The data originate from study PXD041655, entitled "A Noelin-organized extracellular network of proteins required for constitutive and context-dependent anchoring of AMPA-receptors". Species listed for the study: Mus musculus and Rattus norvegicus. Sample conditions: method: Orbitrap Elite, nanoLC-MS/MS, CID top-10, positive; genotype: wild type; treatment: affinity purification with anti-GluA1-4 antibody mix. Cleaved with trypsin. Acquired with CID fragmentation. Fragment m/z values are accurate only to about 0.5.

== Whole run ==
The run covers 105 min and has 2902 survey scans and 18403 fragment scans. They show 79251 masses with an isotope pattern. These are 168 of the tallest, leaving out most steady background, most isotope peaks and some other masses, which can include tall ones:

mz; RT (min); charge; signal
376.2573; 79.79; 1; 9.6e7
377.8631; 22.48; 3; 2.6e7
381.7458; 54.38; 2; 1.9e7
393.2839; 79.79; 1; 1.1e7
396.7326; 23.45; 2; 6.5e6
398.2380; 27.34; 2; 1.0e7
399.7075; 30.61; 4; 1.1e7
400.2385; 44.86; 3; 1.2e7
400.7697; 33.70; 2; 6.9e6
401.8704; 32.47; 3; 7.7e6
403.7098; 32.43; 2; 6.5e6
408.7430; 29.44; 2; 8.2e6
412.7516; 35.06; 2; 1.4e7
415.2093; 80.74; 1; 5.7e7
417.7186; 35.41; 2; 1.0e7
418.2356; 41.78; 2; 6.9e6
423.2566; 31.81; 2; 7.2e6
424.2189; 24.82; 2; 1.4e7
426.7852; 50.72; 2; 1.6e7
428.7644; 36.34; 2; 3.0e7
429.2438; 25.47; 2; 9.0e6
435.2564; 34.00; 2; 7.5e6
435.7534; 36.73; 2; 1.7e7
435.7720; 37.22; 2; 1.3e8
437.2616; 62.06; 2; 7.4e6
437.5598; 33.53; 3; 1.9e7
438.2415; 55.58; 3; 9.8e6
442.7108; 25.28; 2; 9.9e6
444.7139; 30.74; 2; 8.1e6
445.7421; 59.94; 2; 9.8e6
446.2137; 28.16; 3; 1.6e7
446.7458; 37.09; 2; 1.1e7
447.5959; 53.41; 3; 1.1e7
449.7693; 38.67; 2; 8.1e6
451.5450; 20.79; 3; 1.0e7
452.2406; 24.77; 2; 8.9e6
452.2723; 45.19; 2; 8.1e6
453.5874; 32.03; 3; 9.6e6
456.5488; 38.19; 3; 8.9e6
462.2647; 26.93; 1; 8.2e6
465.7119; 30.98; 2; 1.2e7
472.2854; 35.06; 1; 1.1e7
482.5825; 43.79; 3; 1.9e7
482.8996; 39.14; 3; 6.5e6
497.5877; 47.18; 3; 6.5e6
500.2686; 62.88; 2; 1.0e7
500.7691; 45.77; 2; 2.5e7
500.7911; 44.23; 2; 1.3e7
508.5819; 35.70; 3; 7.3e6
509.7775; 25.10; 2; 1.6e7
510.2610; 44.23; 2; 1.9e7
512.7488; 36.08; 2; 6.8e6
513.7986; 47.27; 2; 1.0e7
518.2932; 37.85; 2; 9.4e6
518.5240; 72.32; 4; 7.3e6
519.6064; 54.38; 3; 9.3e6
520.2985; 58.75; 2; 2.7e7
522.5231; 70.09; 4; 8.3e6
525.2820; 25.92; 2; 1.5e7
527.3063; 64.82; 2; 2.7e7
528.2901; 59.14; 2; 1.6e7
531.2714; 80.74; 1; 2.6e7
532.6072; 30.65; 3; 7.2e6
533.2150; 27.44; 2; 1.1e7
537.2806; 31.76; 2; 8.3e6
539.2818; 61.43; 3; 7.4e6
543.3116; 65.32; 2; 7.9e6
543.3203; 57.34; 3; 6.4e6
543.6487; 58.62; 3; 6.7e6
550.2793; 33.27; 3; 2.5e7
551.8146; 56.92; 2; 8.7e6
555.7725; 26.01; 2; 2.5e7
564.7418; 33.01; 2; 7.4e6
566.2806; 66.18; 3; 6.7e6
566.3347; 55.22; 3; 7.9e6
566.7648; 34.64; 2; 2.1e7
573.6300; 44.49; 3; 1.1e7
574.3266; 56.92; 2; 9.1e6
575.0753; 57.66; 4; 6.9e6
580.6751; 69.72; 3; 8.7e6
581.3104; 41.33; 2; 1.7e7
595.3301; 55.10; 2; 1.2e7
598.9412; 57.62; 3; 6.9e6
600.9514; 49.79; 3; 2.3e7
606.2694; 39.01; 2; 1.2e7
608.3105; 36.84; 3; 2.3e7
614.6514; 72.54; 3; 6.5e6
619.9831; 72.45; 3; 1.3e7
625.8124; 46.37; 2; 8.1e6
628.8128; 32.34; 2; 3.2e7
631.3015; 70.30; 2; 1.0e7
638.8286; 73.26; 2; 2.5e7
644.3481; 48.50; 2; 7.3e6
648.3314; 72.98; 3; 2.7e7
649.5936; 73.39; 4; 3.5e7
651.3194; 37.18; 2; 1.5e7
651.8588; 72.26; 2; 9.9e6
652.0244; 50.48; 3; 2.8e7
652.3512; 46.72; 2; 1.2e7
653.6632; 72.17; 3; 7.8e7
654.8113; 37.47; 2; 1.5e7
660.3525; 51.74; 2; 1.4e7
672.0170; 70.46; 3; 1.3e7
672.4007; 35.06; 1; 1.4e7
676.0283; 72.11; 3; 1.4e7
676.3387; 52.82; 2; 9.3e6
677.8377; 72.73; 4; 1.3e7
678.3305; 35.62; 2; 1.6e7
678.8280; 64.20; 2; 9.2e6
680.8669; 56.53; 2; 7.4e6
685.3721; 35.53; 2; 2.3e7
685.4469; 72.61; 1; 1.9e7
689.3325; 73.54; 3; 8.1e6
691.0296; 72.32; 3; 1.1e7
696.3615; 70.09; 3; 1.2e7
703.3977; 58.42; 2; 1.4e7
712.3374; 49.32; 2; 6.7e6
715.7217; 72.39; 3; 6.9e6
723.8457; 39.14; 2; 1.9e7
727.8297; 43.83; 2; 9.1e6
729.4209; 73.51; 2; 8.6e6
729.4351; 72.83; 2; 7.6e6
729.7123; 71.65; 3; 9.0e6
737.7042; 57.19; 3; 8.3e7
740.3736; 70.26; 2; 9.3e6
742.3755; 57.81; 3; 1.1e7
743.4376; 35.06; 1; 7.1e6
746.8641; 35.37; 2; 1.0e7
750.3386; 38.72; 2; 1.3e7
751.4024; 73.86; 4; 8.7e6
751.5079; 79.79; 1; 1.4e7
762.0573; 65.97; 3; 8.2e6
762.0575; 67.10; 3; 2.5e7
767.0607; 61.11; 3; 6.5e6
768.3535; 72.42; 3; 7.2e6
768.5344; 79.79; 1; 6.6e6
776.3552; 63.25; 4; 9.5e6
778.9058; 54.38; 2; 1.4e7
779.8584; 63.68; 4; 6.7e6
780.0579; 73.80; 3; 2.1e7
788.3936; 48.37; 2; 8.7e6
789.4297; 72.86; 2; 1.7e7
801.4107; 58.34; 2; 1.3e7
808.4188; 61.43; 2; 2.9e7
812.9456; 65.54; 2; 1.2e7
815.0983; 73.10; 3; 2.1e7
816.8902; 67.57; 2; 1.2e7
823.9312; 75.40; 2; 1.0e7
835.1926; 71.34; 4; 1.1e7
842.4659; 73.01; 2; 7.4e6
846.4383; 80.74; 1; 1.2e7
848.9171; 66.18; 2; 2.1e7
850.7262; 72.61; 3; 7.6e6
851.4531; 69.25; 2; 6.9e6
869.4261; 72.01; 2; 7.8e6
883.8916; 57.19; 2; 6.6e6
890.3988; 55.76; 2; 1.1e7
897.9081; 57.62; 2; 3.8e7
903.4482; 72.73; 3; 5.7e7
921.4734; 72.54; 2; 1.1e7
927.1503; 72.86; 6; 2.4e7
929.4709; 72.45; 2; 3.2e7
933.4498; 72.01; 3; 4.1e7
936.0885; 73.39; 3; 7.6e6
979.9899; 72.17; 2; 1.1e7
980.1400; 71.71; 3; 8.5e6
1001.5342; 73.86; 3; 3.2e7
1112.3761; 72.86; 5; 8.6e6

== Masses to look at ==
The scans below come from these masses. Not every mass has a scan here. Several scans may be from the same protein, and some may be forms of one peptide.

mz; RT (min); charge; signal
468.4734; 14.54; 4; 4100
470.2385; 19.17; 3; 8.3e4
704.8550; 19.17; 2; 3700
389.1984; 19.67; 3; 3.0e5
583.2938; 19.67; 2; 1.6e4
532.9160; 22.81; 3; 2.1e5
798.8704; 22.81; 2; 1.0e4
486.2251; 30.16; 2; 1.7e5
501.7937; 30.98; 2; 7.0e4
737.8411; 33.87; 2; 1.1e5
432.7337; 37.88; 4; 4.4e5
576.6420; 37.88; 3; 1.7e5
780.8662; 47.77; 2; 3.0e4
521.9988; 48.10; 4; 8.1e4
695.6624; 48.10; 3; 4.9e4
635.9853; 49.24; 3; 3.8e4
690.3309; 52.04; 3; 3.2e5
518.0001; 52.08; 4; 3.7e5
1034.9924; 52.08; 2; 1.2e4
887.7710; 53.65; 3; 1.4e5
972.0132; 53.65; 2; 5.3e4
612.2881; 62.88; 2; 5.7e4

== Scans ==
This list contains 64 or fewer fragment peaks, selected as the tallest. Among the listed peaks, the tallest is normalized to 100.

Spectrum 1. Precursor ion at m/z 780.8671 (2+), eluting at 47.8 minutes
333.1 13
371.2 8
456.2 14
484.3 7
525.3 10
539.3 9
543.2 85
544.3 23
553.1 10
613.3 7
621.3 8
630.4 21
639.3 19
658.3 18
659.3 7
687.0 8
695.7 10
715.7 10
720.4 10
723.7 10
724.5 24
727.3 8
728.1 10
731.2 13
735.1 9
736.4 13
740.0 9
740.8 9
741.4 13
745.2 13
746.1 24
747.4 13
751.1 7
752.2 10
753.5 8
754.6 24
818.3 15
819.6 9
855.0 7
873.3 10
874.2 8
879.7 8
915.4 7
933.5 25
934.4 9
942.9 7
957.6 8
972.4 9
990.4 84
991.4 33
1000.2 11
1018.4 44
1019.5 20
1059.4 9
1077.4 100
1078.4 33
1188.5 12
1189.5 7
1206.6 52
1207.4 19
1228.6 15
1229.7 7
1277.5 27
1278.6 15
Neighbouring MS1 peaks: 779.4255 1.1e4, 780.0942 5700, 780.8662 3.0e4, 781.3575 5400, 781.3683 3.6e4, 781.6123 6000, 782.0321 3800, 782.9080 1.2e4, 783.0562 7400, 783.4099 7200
Peak labels: {"y3 +GTR": 333.1, "y5 +PL": 543.2, "y6 +D": 658.3, "y7 +C(+57.02)": 818.3, "y8 +S(+27.99)": 933.5, "y9 +G": 990.4, "y10 +S": 1077.4, "y10²⁺": 539.3, "y11 +E": 1206.6, "y12 +A": 1277.5, "y12²⁺": 639.3, "y14²⁺ +GI": 724.5, "b5": 484.3, "b10": 1018.4, "b12 +PL": 1228.6, "y5-H2O": 525.3, "y8-H2O": 915.4, "y9-H2O": 972.4, "y10-H2O": 1059.4, "y11-H2O": 1188.5, "b6-H2O": 553.1, "a5": 456.2, "y5 isotope": 544.3, "y6 isotope": 659.3, "y8 isotope": 934.4, "y9 isotope": 991.4, "b10 isotope": 1019.5, "y10 isotope": 1078.4, "y11 isotope": 1207.4, "b12 isotope": 1229.7, "y12 isotope": 1278.6}
Suggested sequence: LGIAESGS(+27.99)C(+57.02)DPLGTR - highly likely, 90%

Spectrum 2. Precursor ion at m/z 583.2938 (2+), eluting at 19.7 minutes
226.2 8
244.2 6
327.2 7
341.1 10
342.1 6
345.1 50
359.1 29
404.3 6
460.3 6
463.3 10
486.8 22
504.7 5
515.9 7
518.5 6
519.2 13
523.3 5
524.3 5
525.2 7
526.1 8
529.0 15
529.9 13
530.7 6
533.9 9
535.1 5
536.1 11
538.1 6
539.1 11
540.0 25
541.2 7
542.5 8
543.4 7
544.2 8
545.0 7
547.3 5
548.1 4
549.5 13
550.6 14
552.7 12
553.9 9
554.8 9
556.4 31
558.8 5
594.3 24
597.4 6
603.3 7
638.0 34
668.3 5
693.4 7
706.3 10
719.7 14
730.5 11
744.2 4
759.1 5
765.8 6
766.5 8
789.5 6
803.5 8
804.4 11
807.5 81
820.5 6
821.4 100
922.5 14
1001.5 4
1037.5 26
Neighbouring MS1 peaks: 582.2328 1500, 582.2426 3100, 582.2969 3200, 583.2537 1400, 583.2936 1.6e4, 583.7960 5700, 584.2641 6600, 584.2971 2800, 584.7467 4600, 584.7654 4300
Peak labels: {"y3 +PTK": 345.1, "y4 +D": 460.3, "y5 +H": 597.4, "y7 +PL": 807.5, "y7²⁺": 404.3, "y8 +D": 922.5, "y9 +D": 1037.5, "y9²⁺": 519.2, "b2 +KD": 244.2, "b3 +D": 359.1, "b6 +PLH": 706.3, "b7 +D": 821.4, "y3-H2O": 327.2, "y6-NH3": 693.4, "y7-H2O": 789.5, "b2-H2O": 226.2, "b3-H2O": 341.1, "b7-NH3": 804.4, "b9-H2O": 1001.5}
Suggested sequence: KDDPLHDPTK - almost certain, 99%

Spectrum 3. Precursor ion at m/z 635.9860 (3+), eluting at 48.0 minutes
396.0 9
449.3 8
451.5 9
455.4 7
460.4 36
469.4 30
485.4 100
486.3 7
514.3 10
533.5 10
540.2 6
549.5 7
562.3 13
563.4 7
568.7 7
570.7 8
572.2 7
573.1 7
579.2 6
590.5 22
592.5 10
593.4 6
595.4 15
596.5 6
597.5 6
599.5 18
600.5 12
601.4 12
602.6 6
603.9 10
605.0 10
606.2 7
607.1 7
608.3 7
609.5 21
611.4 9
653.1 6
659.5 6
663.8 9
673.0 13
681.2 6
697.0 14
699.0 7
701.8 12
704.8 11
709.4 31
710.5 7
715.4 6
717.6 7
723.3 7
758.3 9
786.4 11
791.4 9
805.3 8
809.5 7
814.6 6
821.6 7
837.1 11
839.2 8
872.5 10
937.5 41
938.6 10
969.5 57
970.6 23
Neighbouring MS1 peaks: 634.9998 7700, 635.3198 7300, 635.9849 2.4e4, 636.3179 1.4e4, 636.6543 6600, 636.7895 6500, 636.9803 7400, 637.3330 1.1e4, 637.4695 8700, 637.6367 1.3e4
Peak labels: {"y4": 449.3, "y5 +I": 562.3, "y6 +F": 709.4, "y7 +Y": 872.5, "y8 +P": 969.5, "y8²⁺": 485.4, "y9²⁺ +Q": 549.5, "y12²⁺ +PPT": 697.0, "y14²⁺ +HF": 839.2, "b4": 514.3, "b5 +P": 611.4, "b7 +PT": 809.5, "b8 +Q": 937.5, "b8²⁺": 469.4, "b10²⁺ +PY": 599.5, "b11²⁺ +F": 673.0, "b14²⁺ +ITN": 837.1, "b7-H2O": 791.4, "b8-H2O²⁺": 460.4, "b11-H2O²⁺": 663.8, "y6 isotope": 710.5, "b8 isotope": 938.6, "y8 isotope": 970.6}
Suggested sequence: TQHFPPTQPYFITNSK - almost certain, 99%

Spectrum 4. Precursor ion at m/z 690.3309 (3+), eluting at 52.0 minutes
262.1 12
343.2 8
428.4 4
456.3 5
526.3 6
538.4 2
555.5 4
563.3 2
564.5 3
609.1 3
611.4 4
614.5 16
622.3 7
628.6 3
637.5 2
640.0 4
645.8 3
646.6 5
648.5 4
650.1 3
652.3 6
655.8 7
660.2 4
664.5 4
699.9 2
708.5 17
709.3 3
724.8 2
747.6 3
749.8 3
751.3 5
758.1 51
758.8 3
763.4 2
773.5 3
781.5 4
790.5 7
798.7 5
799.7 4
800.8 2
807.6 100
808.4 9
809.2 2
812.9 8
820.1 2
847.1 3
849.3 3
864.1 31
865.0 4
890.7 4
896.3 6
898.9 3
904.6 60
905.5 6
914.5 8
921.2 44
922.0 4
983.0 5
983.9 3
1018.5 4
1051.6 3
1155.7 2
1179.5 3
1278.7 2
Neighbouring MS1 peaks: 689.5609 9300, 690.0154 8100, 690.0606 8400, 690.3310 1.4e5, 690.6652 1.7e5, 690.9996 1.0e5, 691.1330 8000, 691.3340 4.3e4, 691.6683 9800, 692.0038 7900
Peak labels: {"y2 +SR": 262.1, "y5 +NMD": 622.3, "y6 +E": 751.3, "y7 +Y": 914.5, "y8 +H": 1051.6, "y8²⁺": 526.3, "y9 +Q": 1179.5, "y10 +V": 1278.7, "y11²⁺ +H": 708.5, "y12²⁺ +V": 758.1, "y13²⁺ +V": 807.6, "y14²⁺ +I": 864.1, "y15²⁺ +N": 921.2, "y15³⁺": 614.5, "b3 +DLN": 343.2, "b4 +I": 456.3, "b9": 1018.5, "b10 +H": 1155.7, "b13²⁺ +YEN": 781.5, "b14²⁺ +M": 847.1, "b15²⁺ +D": 904.6}
Suggested sequence: DLNIVVHVQHYENMDSR - almost certain, 99%

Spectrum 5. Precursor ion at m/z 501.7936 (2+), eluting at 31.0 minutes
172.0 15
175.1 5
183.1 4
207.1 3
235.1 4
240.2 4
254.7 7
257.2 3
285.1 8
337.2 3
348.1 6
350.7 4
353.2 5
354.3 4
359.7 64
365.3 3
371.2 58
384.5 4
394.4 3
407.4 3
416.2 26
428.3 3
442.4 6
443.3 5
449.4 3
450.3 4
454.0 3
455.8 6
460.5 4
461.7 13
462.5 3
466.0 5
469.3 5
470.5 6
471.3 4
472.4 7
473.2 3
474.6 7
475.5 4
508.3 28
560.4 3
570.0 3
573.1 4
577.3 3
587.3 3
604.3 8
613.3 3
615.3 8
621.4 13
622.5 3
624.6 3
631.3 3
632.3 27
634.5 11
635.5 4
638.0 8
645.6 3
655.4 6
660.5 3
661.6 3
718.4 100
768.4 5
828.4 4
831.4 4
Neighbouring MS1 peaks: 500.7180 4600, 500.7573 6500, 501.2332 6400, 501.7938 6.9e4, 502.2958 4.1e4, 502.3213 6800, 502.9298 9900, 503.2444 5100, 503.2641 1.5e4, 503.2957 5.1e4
Peak labels: {"y1 +R": 175.1, "y3 +PV": 371.2, "y4 +H": 508.3, "y5 +L": 621.4, "y6 +P": 718.4, "y6²⁺": 359.7, "y7 +L": 831.4, "y7²⁺": 416.2, "b2 +GN": 172.0, "b3 +L": 285.1, "b6 +PLH": 632.3, "b8 +PV": 828.4, "y3-H2O": 353.2, "b6-NH3": 615.3, "y5 isotope": 622.5}
Suggested sequence: GNLPLHPVR - almost certain, 99%

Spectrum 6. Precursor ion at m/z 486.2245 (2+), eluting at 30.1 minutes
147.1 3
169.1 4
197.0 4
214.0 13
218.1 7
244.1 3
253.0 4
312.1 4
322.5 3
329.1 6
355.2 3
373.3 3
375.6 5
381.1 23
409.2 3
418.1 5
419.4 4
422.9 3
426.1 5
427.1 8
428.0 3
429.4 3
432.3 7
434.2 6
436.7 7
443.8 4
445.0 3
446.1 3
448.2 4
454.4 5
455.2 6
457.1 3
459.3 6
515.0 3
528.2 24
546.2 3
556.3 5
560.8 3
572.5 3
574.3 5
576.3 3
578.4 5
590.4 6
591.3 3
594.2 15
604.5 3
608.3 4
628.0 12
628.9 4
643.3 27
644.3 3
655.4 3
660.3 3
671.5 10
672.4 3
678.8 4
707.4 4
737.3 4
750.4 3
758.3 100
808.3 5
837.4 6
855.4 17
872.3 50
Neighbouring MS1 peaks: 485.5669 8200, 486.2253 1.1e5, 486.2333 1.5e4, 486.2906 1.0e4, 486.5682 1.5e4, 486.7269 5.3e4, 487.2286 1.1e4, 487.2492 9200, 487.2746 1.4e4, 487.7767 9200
Peak labels: {"y1 +K": 147.1, "y2 +A": 218.1, "y3 +Y": 381.1, "y4 +F": 528.2, "y5 +D": 643.3, "y6 +D": 758.3, "y7 +N": 872.3, "b2 +VN": 214.0, "b3 +D": 329.1, "y7-NH3": 855.4, "b2-NH3": 197.0, "b3-NH3": 312.1, "b4-H2O": 426.1, "b4-NH3": 427.1, "b6-NH3": 737.3, "b7-NH3": 808.3, "y5 isotope": 644.3}
Suggested sequence: VNDDFYAK - almost certain, 99%

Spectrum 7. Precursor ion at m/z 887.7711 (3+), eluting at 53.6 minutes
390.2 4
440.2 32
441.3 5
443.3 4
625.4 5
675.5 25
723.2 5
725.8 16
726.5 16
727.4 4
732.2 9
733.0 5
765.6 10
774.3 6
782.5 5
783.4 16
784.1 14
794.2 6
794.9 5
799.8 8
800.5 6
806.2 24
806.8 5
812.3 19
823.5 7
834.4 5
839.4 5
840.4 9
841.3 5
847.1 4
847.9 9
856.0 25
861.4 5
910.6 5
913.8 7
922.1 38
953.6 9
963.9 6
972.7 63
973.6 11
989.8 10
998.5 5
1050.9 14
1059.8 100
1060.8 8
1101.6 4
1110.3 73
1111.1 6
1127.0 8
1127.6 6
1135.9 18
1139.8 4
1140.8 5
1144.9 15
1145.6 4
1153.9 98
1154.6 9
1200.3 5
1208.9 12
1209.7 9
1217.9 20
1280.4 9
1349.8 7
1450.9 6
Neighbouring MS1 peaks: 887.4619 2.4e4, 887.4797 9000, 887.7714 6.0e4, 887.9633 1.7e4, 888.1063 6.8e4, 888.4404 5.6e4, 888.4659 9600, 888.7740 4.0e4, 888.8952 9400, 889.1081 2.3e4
Peak labels: {"y4": 440.2, "y6 +GK": 625.4, "y7 +T": 726.5, "y8 +N": 840.4, "y9 +L": 953.6, "y12 +PLW": 1349.8, "y12²⁺": 675.5, "y13 +T": 1450.9, "y13²⁺": 725.8, "y14²⁺ +D": 783.4, "y16²⁺ +NY": 922.1, "y17²⁺ +T": 972.7, "y18²⁺ +C(+71.04)": 1059.8, "y19²⁺ +T": 1110.3, "y20²⁺ +S": 1153.9, "y21²⁺ +Q": 1217.9, "y21³⁺": 812.3, "b4": 443.3, "y8-NH3": 823.5, "y15-H2O²⁺": 856.0, "y18-NH3²⁺ or y18-H2O²⁺": 1050.9, "b21²⁺ or y21-H2O²⁺": 1208.9, "y4 isotope": 441.3, "y7 isotope": 727.4, "y8 isotope": 841.3}
Suggested sequence: LNQSTC(+71.04)TNYDTPLWLNTGKPPAR - highly likely, 90%

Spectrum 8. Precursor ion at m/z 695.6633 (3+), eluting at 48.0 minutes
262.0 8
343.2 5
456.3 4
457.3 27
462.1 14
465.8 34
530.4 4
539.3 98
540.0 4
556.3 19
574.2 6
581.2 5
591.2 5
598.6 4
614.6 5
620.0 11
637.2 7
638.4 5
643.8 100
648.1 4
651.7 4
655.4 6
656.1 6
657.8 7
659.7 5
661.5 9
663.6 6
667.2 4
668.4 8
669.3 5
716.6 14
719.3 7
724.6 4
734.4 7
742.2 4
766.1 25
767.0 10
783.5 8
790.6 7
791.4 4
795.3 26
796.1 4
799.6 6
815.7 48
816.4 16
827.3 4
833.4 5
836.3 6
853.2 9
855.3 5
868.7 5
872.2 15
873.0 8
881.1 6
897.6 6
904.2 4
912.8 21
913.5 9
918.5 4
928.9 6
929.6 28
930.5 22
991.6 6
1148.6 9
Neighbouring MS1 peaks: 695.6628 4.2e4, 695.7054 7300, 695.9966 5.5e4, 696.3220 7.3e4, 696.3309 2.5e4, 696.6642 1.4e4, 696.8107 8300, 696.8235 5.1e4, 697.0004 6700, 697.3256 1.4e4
Compared with scan 4, this peptide measures about 16.00 Da heavier. Recurring here: that scan's b3, b4 and y2. Shifted by that mass, divided by the ion's charge: scan 4's b15²⁺ to 912.8, y11²⁺ to 716.6, y12²⁺ to 766.1, y13²⁺ to 815.7, y15²⁺ to 928.9.
Peak labels: {"y2 +SR": 262.0, "y7²⁺": 465.8, "y11²⁺": 716.6, "y12²⁺ +V": 766.1, "y13²⁺ +V": 815.7, "y15²⁺ +NI": 928.9, "b3 +DLN": 343.2, "b4 +I": 456.3, "b15²⁺": 912.8, "b6-NH3": 637.2, "y15³⁺ or y5-H2O": 620.0, "y14²⁺ or b8-H2O": 872.2}
Suggested sequence: DLNIVVHVQHYENM(+15.99)DSR - almost certain, 99%

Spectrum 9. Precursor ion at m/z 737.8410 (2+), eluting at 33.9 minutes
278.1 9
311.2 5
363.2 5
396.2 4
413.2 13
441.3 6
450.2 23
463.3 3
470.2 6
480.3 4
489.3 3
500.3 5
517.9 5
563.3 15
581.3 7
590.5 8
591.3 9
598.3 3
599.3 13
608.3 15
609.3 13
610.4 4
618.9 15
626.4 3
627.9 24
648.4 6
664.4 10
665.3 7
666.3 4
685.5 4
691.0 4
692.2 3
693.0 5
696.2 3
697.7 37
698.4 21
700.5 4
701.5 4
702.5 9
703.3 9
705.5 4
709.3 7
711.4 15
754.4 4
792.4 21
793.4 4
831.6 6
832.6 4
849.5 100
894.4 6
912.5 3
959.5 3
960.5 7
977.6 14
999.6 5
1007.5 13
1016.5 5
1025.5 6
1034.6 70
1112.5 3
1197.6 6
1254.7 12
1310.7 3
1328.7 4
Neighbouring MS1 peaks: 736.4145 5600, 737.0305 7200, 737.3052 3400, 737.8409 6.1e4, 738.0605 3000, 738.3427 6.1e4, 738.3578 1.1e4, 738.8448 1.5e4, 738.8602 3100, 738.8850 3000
Peak labels: {"y3 +TDK": 363.2, "y4 +S": 450.2, "y5 +L": 563.3, "y6 +T": 664.4, "y8 +AG": 792.4, "y9 +G": 849.5, "y10 +Q": 977.6, "y10²⁺": 489.3, "y11 +G": 1034.6, "y11²⁺": 517.9, "y12 +Y": 1197.6, "y12²⁺": 599.3, "y13 +G": 1254.7, "y13²⁺": 627.9, "y14²⁺ +Y": 709.3, "b3 +GYG": 278.1, "b4 +Y": 441.3, "b6 +GQ": 626.4, "b8 +GA": 754.4, "b10 +GT": 912.5, "b11 +L": 1025.5, "b12 +S": 1112.5, "b14 +TD": 1328.7, "y7-H2O": 703.3, "y10-H2O": 959.5, "y10-NH3": 960.5, "y11-H2O": 1016.5, "y13-H2O²⁺": 618.9, "b5-H2O": 480.3, "b6-H2O": 608.3, "b10-H2O": 894.4, "b11-H2O": 1007.5, "b14-H2O": 1310.7, "a4": 413.2, "a5": 470.2, "a6": 598.3}
Suggested sequence: GYGYGQGAGTLSTDK - almost certain, 99%

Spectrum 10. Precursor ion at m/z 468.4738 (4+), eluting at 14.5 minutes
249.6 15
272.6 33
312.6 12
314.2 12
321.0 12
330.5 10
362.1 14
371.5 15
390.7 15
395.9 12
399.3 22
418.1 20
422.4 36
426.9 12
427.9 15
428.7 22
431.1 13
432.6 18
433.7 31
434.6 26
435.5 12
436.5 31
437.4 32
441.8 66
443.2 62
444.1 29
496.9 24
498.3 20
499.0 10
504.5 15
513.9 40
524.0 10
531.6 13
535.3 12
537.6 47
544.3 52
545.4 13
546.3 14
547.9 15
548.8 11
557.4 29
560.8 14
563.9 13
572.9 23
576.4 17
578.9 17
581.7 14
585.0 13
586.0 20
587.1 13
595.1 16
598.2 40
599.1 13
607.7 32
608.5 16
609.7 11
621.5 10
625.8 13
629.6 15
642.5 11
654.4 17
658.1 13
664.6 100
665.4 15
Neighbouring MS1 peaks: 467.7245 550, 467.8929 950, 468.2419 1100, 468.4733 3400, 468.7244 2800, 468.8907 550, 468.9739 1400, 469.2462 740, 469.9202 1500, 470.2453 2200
Peak labels: {"y5": 544.3, "y12²⁺": 654.4, "b11²⁺": 607.7, "b12²⁺ +N": 664.6, "b14³⁺ +PN": 513.9, "b15³⁺ +A": 537.6, "y5 isotope": 545.4}
Suggested sequence: HEEAPGHRPTTNPNAS(+27.99)K - more likely than not, 75%; alternatively HEEAPGHRPTTNPNASK(+27.99) - less likely, 5%
The site of the modification is ambiguous.

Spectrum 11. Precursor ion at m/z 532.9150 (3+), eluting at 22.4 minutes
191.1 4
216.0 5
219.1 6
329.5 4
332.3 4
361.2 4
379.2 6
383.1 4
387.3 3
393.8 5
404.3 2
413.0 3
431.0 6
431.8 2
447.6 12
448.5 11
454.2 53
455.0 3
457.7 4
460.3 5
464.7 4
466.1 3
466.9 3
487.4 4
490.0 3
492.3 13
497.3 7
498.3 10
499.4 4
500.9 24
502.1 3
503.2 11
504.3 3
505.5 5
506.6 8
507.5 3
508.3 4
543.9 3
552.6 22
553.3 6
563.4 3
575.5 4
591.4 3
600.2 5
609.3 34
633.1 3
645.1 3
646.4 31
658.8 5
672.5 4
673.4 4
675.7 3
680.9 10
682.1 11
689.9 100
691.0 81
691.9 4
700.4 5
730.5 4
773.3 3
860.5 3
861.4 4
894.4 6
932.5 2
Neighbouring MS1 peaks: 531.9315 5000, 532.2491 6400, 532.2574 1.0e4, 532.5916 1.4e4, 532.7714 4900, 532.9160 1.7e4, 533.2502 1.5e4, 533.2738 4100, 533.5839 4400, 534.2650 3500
Peak labels: {"y3 +GQK": 332.3, "y9²⁺": 464.7, "y12²⁺ +PEH": 646.4, "y13²⁺ +S": 689.9, "b2 +AF": 219.1, "b9": 894.4, "y13-H2O²⁺": 680.9, "a2": 191.1, "b9²⁺ or y4": 447.6}
Suggested sequence: AFSPEHGPAQQN(+0.98)GQK - highly likely, 85%

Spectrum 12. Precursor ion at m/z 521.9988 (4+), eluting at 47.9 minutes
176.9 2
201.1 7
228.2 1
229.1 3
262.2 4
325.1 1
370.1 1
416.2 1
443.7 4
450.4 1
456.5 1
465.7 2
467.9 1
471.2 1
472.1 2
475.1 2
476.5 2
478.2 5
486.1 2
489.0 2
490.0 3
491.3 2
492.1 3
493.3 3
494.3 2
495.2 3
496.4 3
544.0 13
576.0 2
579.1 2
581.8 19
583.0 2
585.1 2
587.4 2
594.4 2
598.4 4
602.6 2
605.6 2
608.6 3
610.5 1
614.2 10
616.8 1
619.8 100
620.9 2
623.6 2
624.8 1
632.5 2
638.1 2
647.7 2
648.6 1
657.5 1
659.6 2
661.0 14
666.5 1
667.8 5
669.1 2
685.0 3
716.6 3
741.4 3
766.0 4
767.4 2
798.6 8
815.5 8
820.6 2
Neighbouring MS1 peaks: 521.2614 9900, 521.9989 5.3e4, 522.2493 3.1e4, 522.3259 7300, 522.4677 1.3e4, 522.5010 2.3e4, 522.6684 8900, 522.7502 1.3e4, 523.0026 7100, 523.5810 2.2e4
Same neutral mass as scan 8, in a different charge state and at about the same time. Shared peaks include scan 8's y2, y12²⁺ and y13²⁺.
Peak labels: {"y2 +SR": 262.2, "y9²⁺": 598.4, "y10²⁺ +V": 647.7, "y12²⁺ +VH": 766.0, "y13²⁺ +V": 815.5, "y13³⁺": 544.0, "y14³⁺ +I": 581.8, "y15³⁺ +N": 619.8, "b2 +DL": 229.1, "a2": 201.1}
Suggested sequence: DLNIVVHVQHYENM(+15.99)DSR - almost certain, 99%

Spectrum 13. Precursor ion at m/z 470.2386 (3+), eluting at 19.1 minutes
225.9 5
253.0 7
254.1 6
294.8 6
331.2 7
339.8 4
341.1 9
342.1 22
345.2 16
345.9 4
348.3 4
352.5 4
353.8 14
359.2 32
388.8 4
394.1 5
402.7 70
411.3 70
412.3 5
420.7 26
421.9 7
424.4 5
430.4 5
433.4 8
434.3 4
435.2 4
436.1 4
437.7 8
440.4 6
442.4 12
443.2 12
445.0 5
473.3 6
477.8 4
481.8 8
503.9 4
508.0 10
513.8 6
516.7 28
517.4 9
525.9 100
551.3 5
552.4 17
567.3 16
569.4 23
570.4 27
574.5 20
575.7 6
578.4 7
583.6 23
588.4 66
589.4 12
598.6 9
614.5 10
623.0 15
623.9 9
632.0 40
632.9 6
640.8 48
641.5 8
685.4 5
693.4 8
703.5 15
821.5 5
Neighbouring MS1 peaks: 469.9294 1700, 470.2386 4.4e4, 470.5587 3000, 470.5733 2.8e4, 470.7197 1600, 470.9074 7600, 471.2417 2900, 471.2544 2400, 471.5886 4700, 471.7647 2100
Relative to scan 2, the neutral mass is about 243.12 Da heavier. Recurring here: that scan's b3 and b7. Shifted by that mass, divided by the ion's charge: that scan's y3 to 588.4 (y5 here), y4 to 703.5 (y6 here), y7²⁺ to 525.9 (y9²⁺ here), y9²⁺ to 640.8 (y11²⁺ here).
Peak labels: {"y5": 588.4, "y6 +D": 703.5, "y6²⁺": 352.5, "y7²⁺ +H": 420.7, "y9²⁺ +PL": 525.9, "y10²⁺ +D": 583.6, "y11²⁺ +D": 640.8, "b3 +KDD": 359.2, "b5 +PL": 569.4, "b6²⁺ +H": 353.8, "b7 +D": 821.5, "b7²⁺": 411.3, "b11²⁺": 632.0, "y4-H2O": 473.3, "y5-H2O": 570.4, "b5-H2O": 551.3, "b5-NH3": 552.4, "b11-H2O²⁺": 623.0, "a3": 331.2, "b10²⁺ or y10-H2O²⁺": 574.5, "y5 isotope": 589.4}
Suggested sequence: KDDPLHDPTKDK - almost certain, 99%

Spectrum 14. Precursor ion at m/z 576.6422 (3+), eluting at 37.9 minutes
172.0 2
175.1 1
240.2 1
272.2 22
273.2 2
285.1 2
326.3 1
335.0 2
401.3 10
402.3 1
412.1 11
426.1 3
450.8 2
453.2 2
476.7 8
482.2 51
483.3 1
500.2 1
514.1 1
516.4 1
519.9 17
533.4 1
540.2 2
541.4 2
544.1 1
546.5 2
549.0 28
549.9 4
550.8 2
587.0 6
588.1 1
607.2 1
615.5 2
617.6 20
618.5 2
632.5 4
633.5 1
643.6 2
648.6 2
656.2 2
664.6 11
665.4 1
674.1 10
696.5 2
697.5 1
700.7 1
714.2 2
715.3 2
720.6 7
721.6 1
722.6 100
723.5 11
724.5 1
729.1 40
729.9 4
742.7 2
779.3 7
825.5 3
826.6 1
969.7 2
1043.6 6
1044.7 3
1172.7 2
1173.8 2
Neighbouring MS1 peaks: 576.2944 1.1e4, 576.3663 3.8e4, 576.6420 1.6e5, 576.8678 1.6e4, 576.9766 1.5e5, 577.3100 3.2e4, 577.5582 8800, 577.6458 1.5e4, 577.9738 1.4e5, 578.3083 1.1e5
Compared with scan 5, this peptide measures about 725.33 Da heavier. The peaks in common include that scan's b2 and b6. Shifted by that mass, divided by the ion's charge: scan 5's y6²⁺ to 722.6 (y12²⁺ here), y7²⁺ to 779.3 (y13²⁺ here).
Peak labels: {"y2 +PR": 272.2, "y3 +E": 401.3, "y7²⁺": 450.8, "y9²⁺ +PV": 549.0, "y10²⁺ +H": 617.6, "y10³⁺": 412.1, "y11²⁺ +L": 674.1, "y12²⁺ +P": 722.6, "y12³⁺": 482.2, "y13²⁺ +L": 779.3, "y13³⁺": 519.9, "b2 +GN": 172.0, "b6": 632.5, "b12²⁺": 664.6, "b13²⁺ +E": 729.1, "y3 isotope": 402.3, "b6 isotope": 633.5}
Suggested sequence: GNLPLHPVRVEDEPR - almost certain, 99%

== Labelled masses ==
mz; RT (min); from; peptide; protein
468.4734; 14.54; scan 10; HEEAPGHRPTTNPNAS(+27.99)K (site uncertain); Csrp1
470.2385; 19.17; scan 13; KDDPLHDPTKDK; Shisa9
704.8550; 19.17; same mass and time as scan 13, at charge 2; KDDPLHDPTKDK; Shisa9
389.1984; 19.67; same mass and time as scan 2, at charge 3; KDDPLHDPTK; Shisa9
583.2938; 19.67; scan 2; KDDPLHDPTK; Shisa9
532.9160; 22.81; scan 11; AFSPEHGPAQQN(+0.98)GQK; Shisa9
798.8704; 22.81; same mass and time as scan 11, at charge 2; AFSPEHGPAQQN(+0.98)GQK; Shisa9
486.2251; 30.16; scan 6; VNDDFYAK; Shisa9
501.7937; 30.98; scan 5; GNLPLHPVR; Shisa9
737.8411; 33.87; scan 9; GYGYGQGAGTLSTDK; Csrp1
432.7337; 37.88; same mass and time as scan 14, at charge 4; GNLPLHPVRVEDEPR; Shisa9
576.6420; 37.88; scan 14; GNLPLHPVRVEDEPR; Shisa9
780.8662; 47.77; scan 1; LGIAESGS(+27.99)C(+57.02)DPLGTR; Shisa9
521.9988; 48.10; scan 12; DLNIVVHVQHYENM(+15.99)DSR; Shisa9
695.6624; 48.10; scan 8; DLNIVVHVQHYENM(+15.99)DSR; Shisa9
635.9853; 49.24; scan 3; TQHFPPTQPYFITNSK; Shisa9
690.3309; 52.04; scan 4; DLNIVVHVQHYENMDSR; Shisa9
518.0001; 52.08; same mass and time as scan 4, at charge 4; DLNIVVHVQHYENMDSR; Shisa9
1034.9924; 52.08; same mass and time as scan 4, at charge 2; DLNIVVHVQHYENMDSR; Shisa9
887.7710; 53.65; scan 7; LNQSTC(+71.04)TNYDTPLWLNTGKPPAR; Shisa9
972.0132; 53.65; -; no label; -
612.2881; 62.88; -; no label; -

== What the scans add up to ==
- Scans 1, 2, 3, 4, 5, 6, 7, 8, 11, 12, 13 and 14: 10 peptides of Protein shisa-9 (Shisa9, Q9CZN4). These scans cover residues 115-149, 208-224, 302-309, 320-349 and 389-419 of its 424 residues.
- Scans 9 and 10: 2 peptides of Cysteine and glycine-rich protein 1 (Csrp1, P97315). These scans cover residues 70-84 and 92-108 of its 193 residues.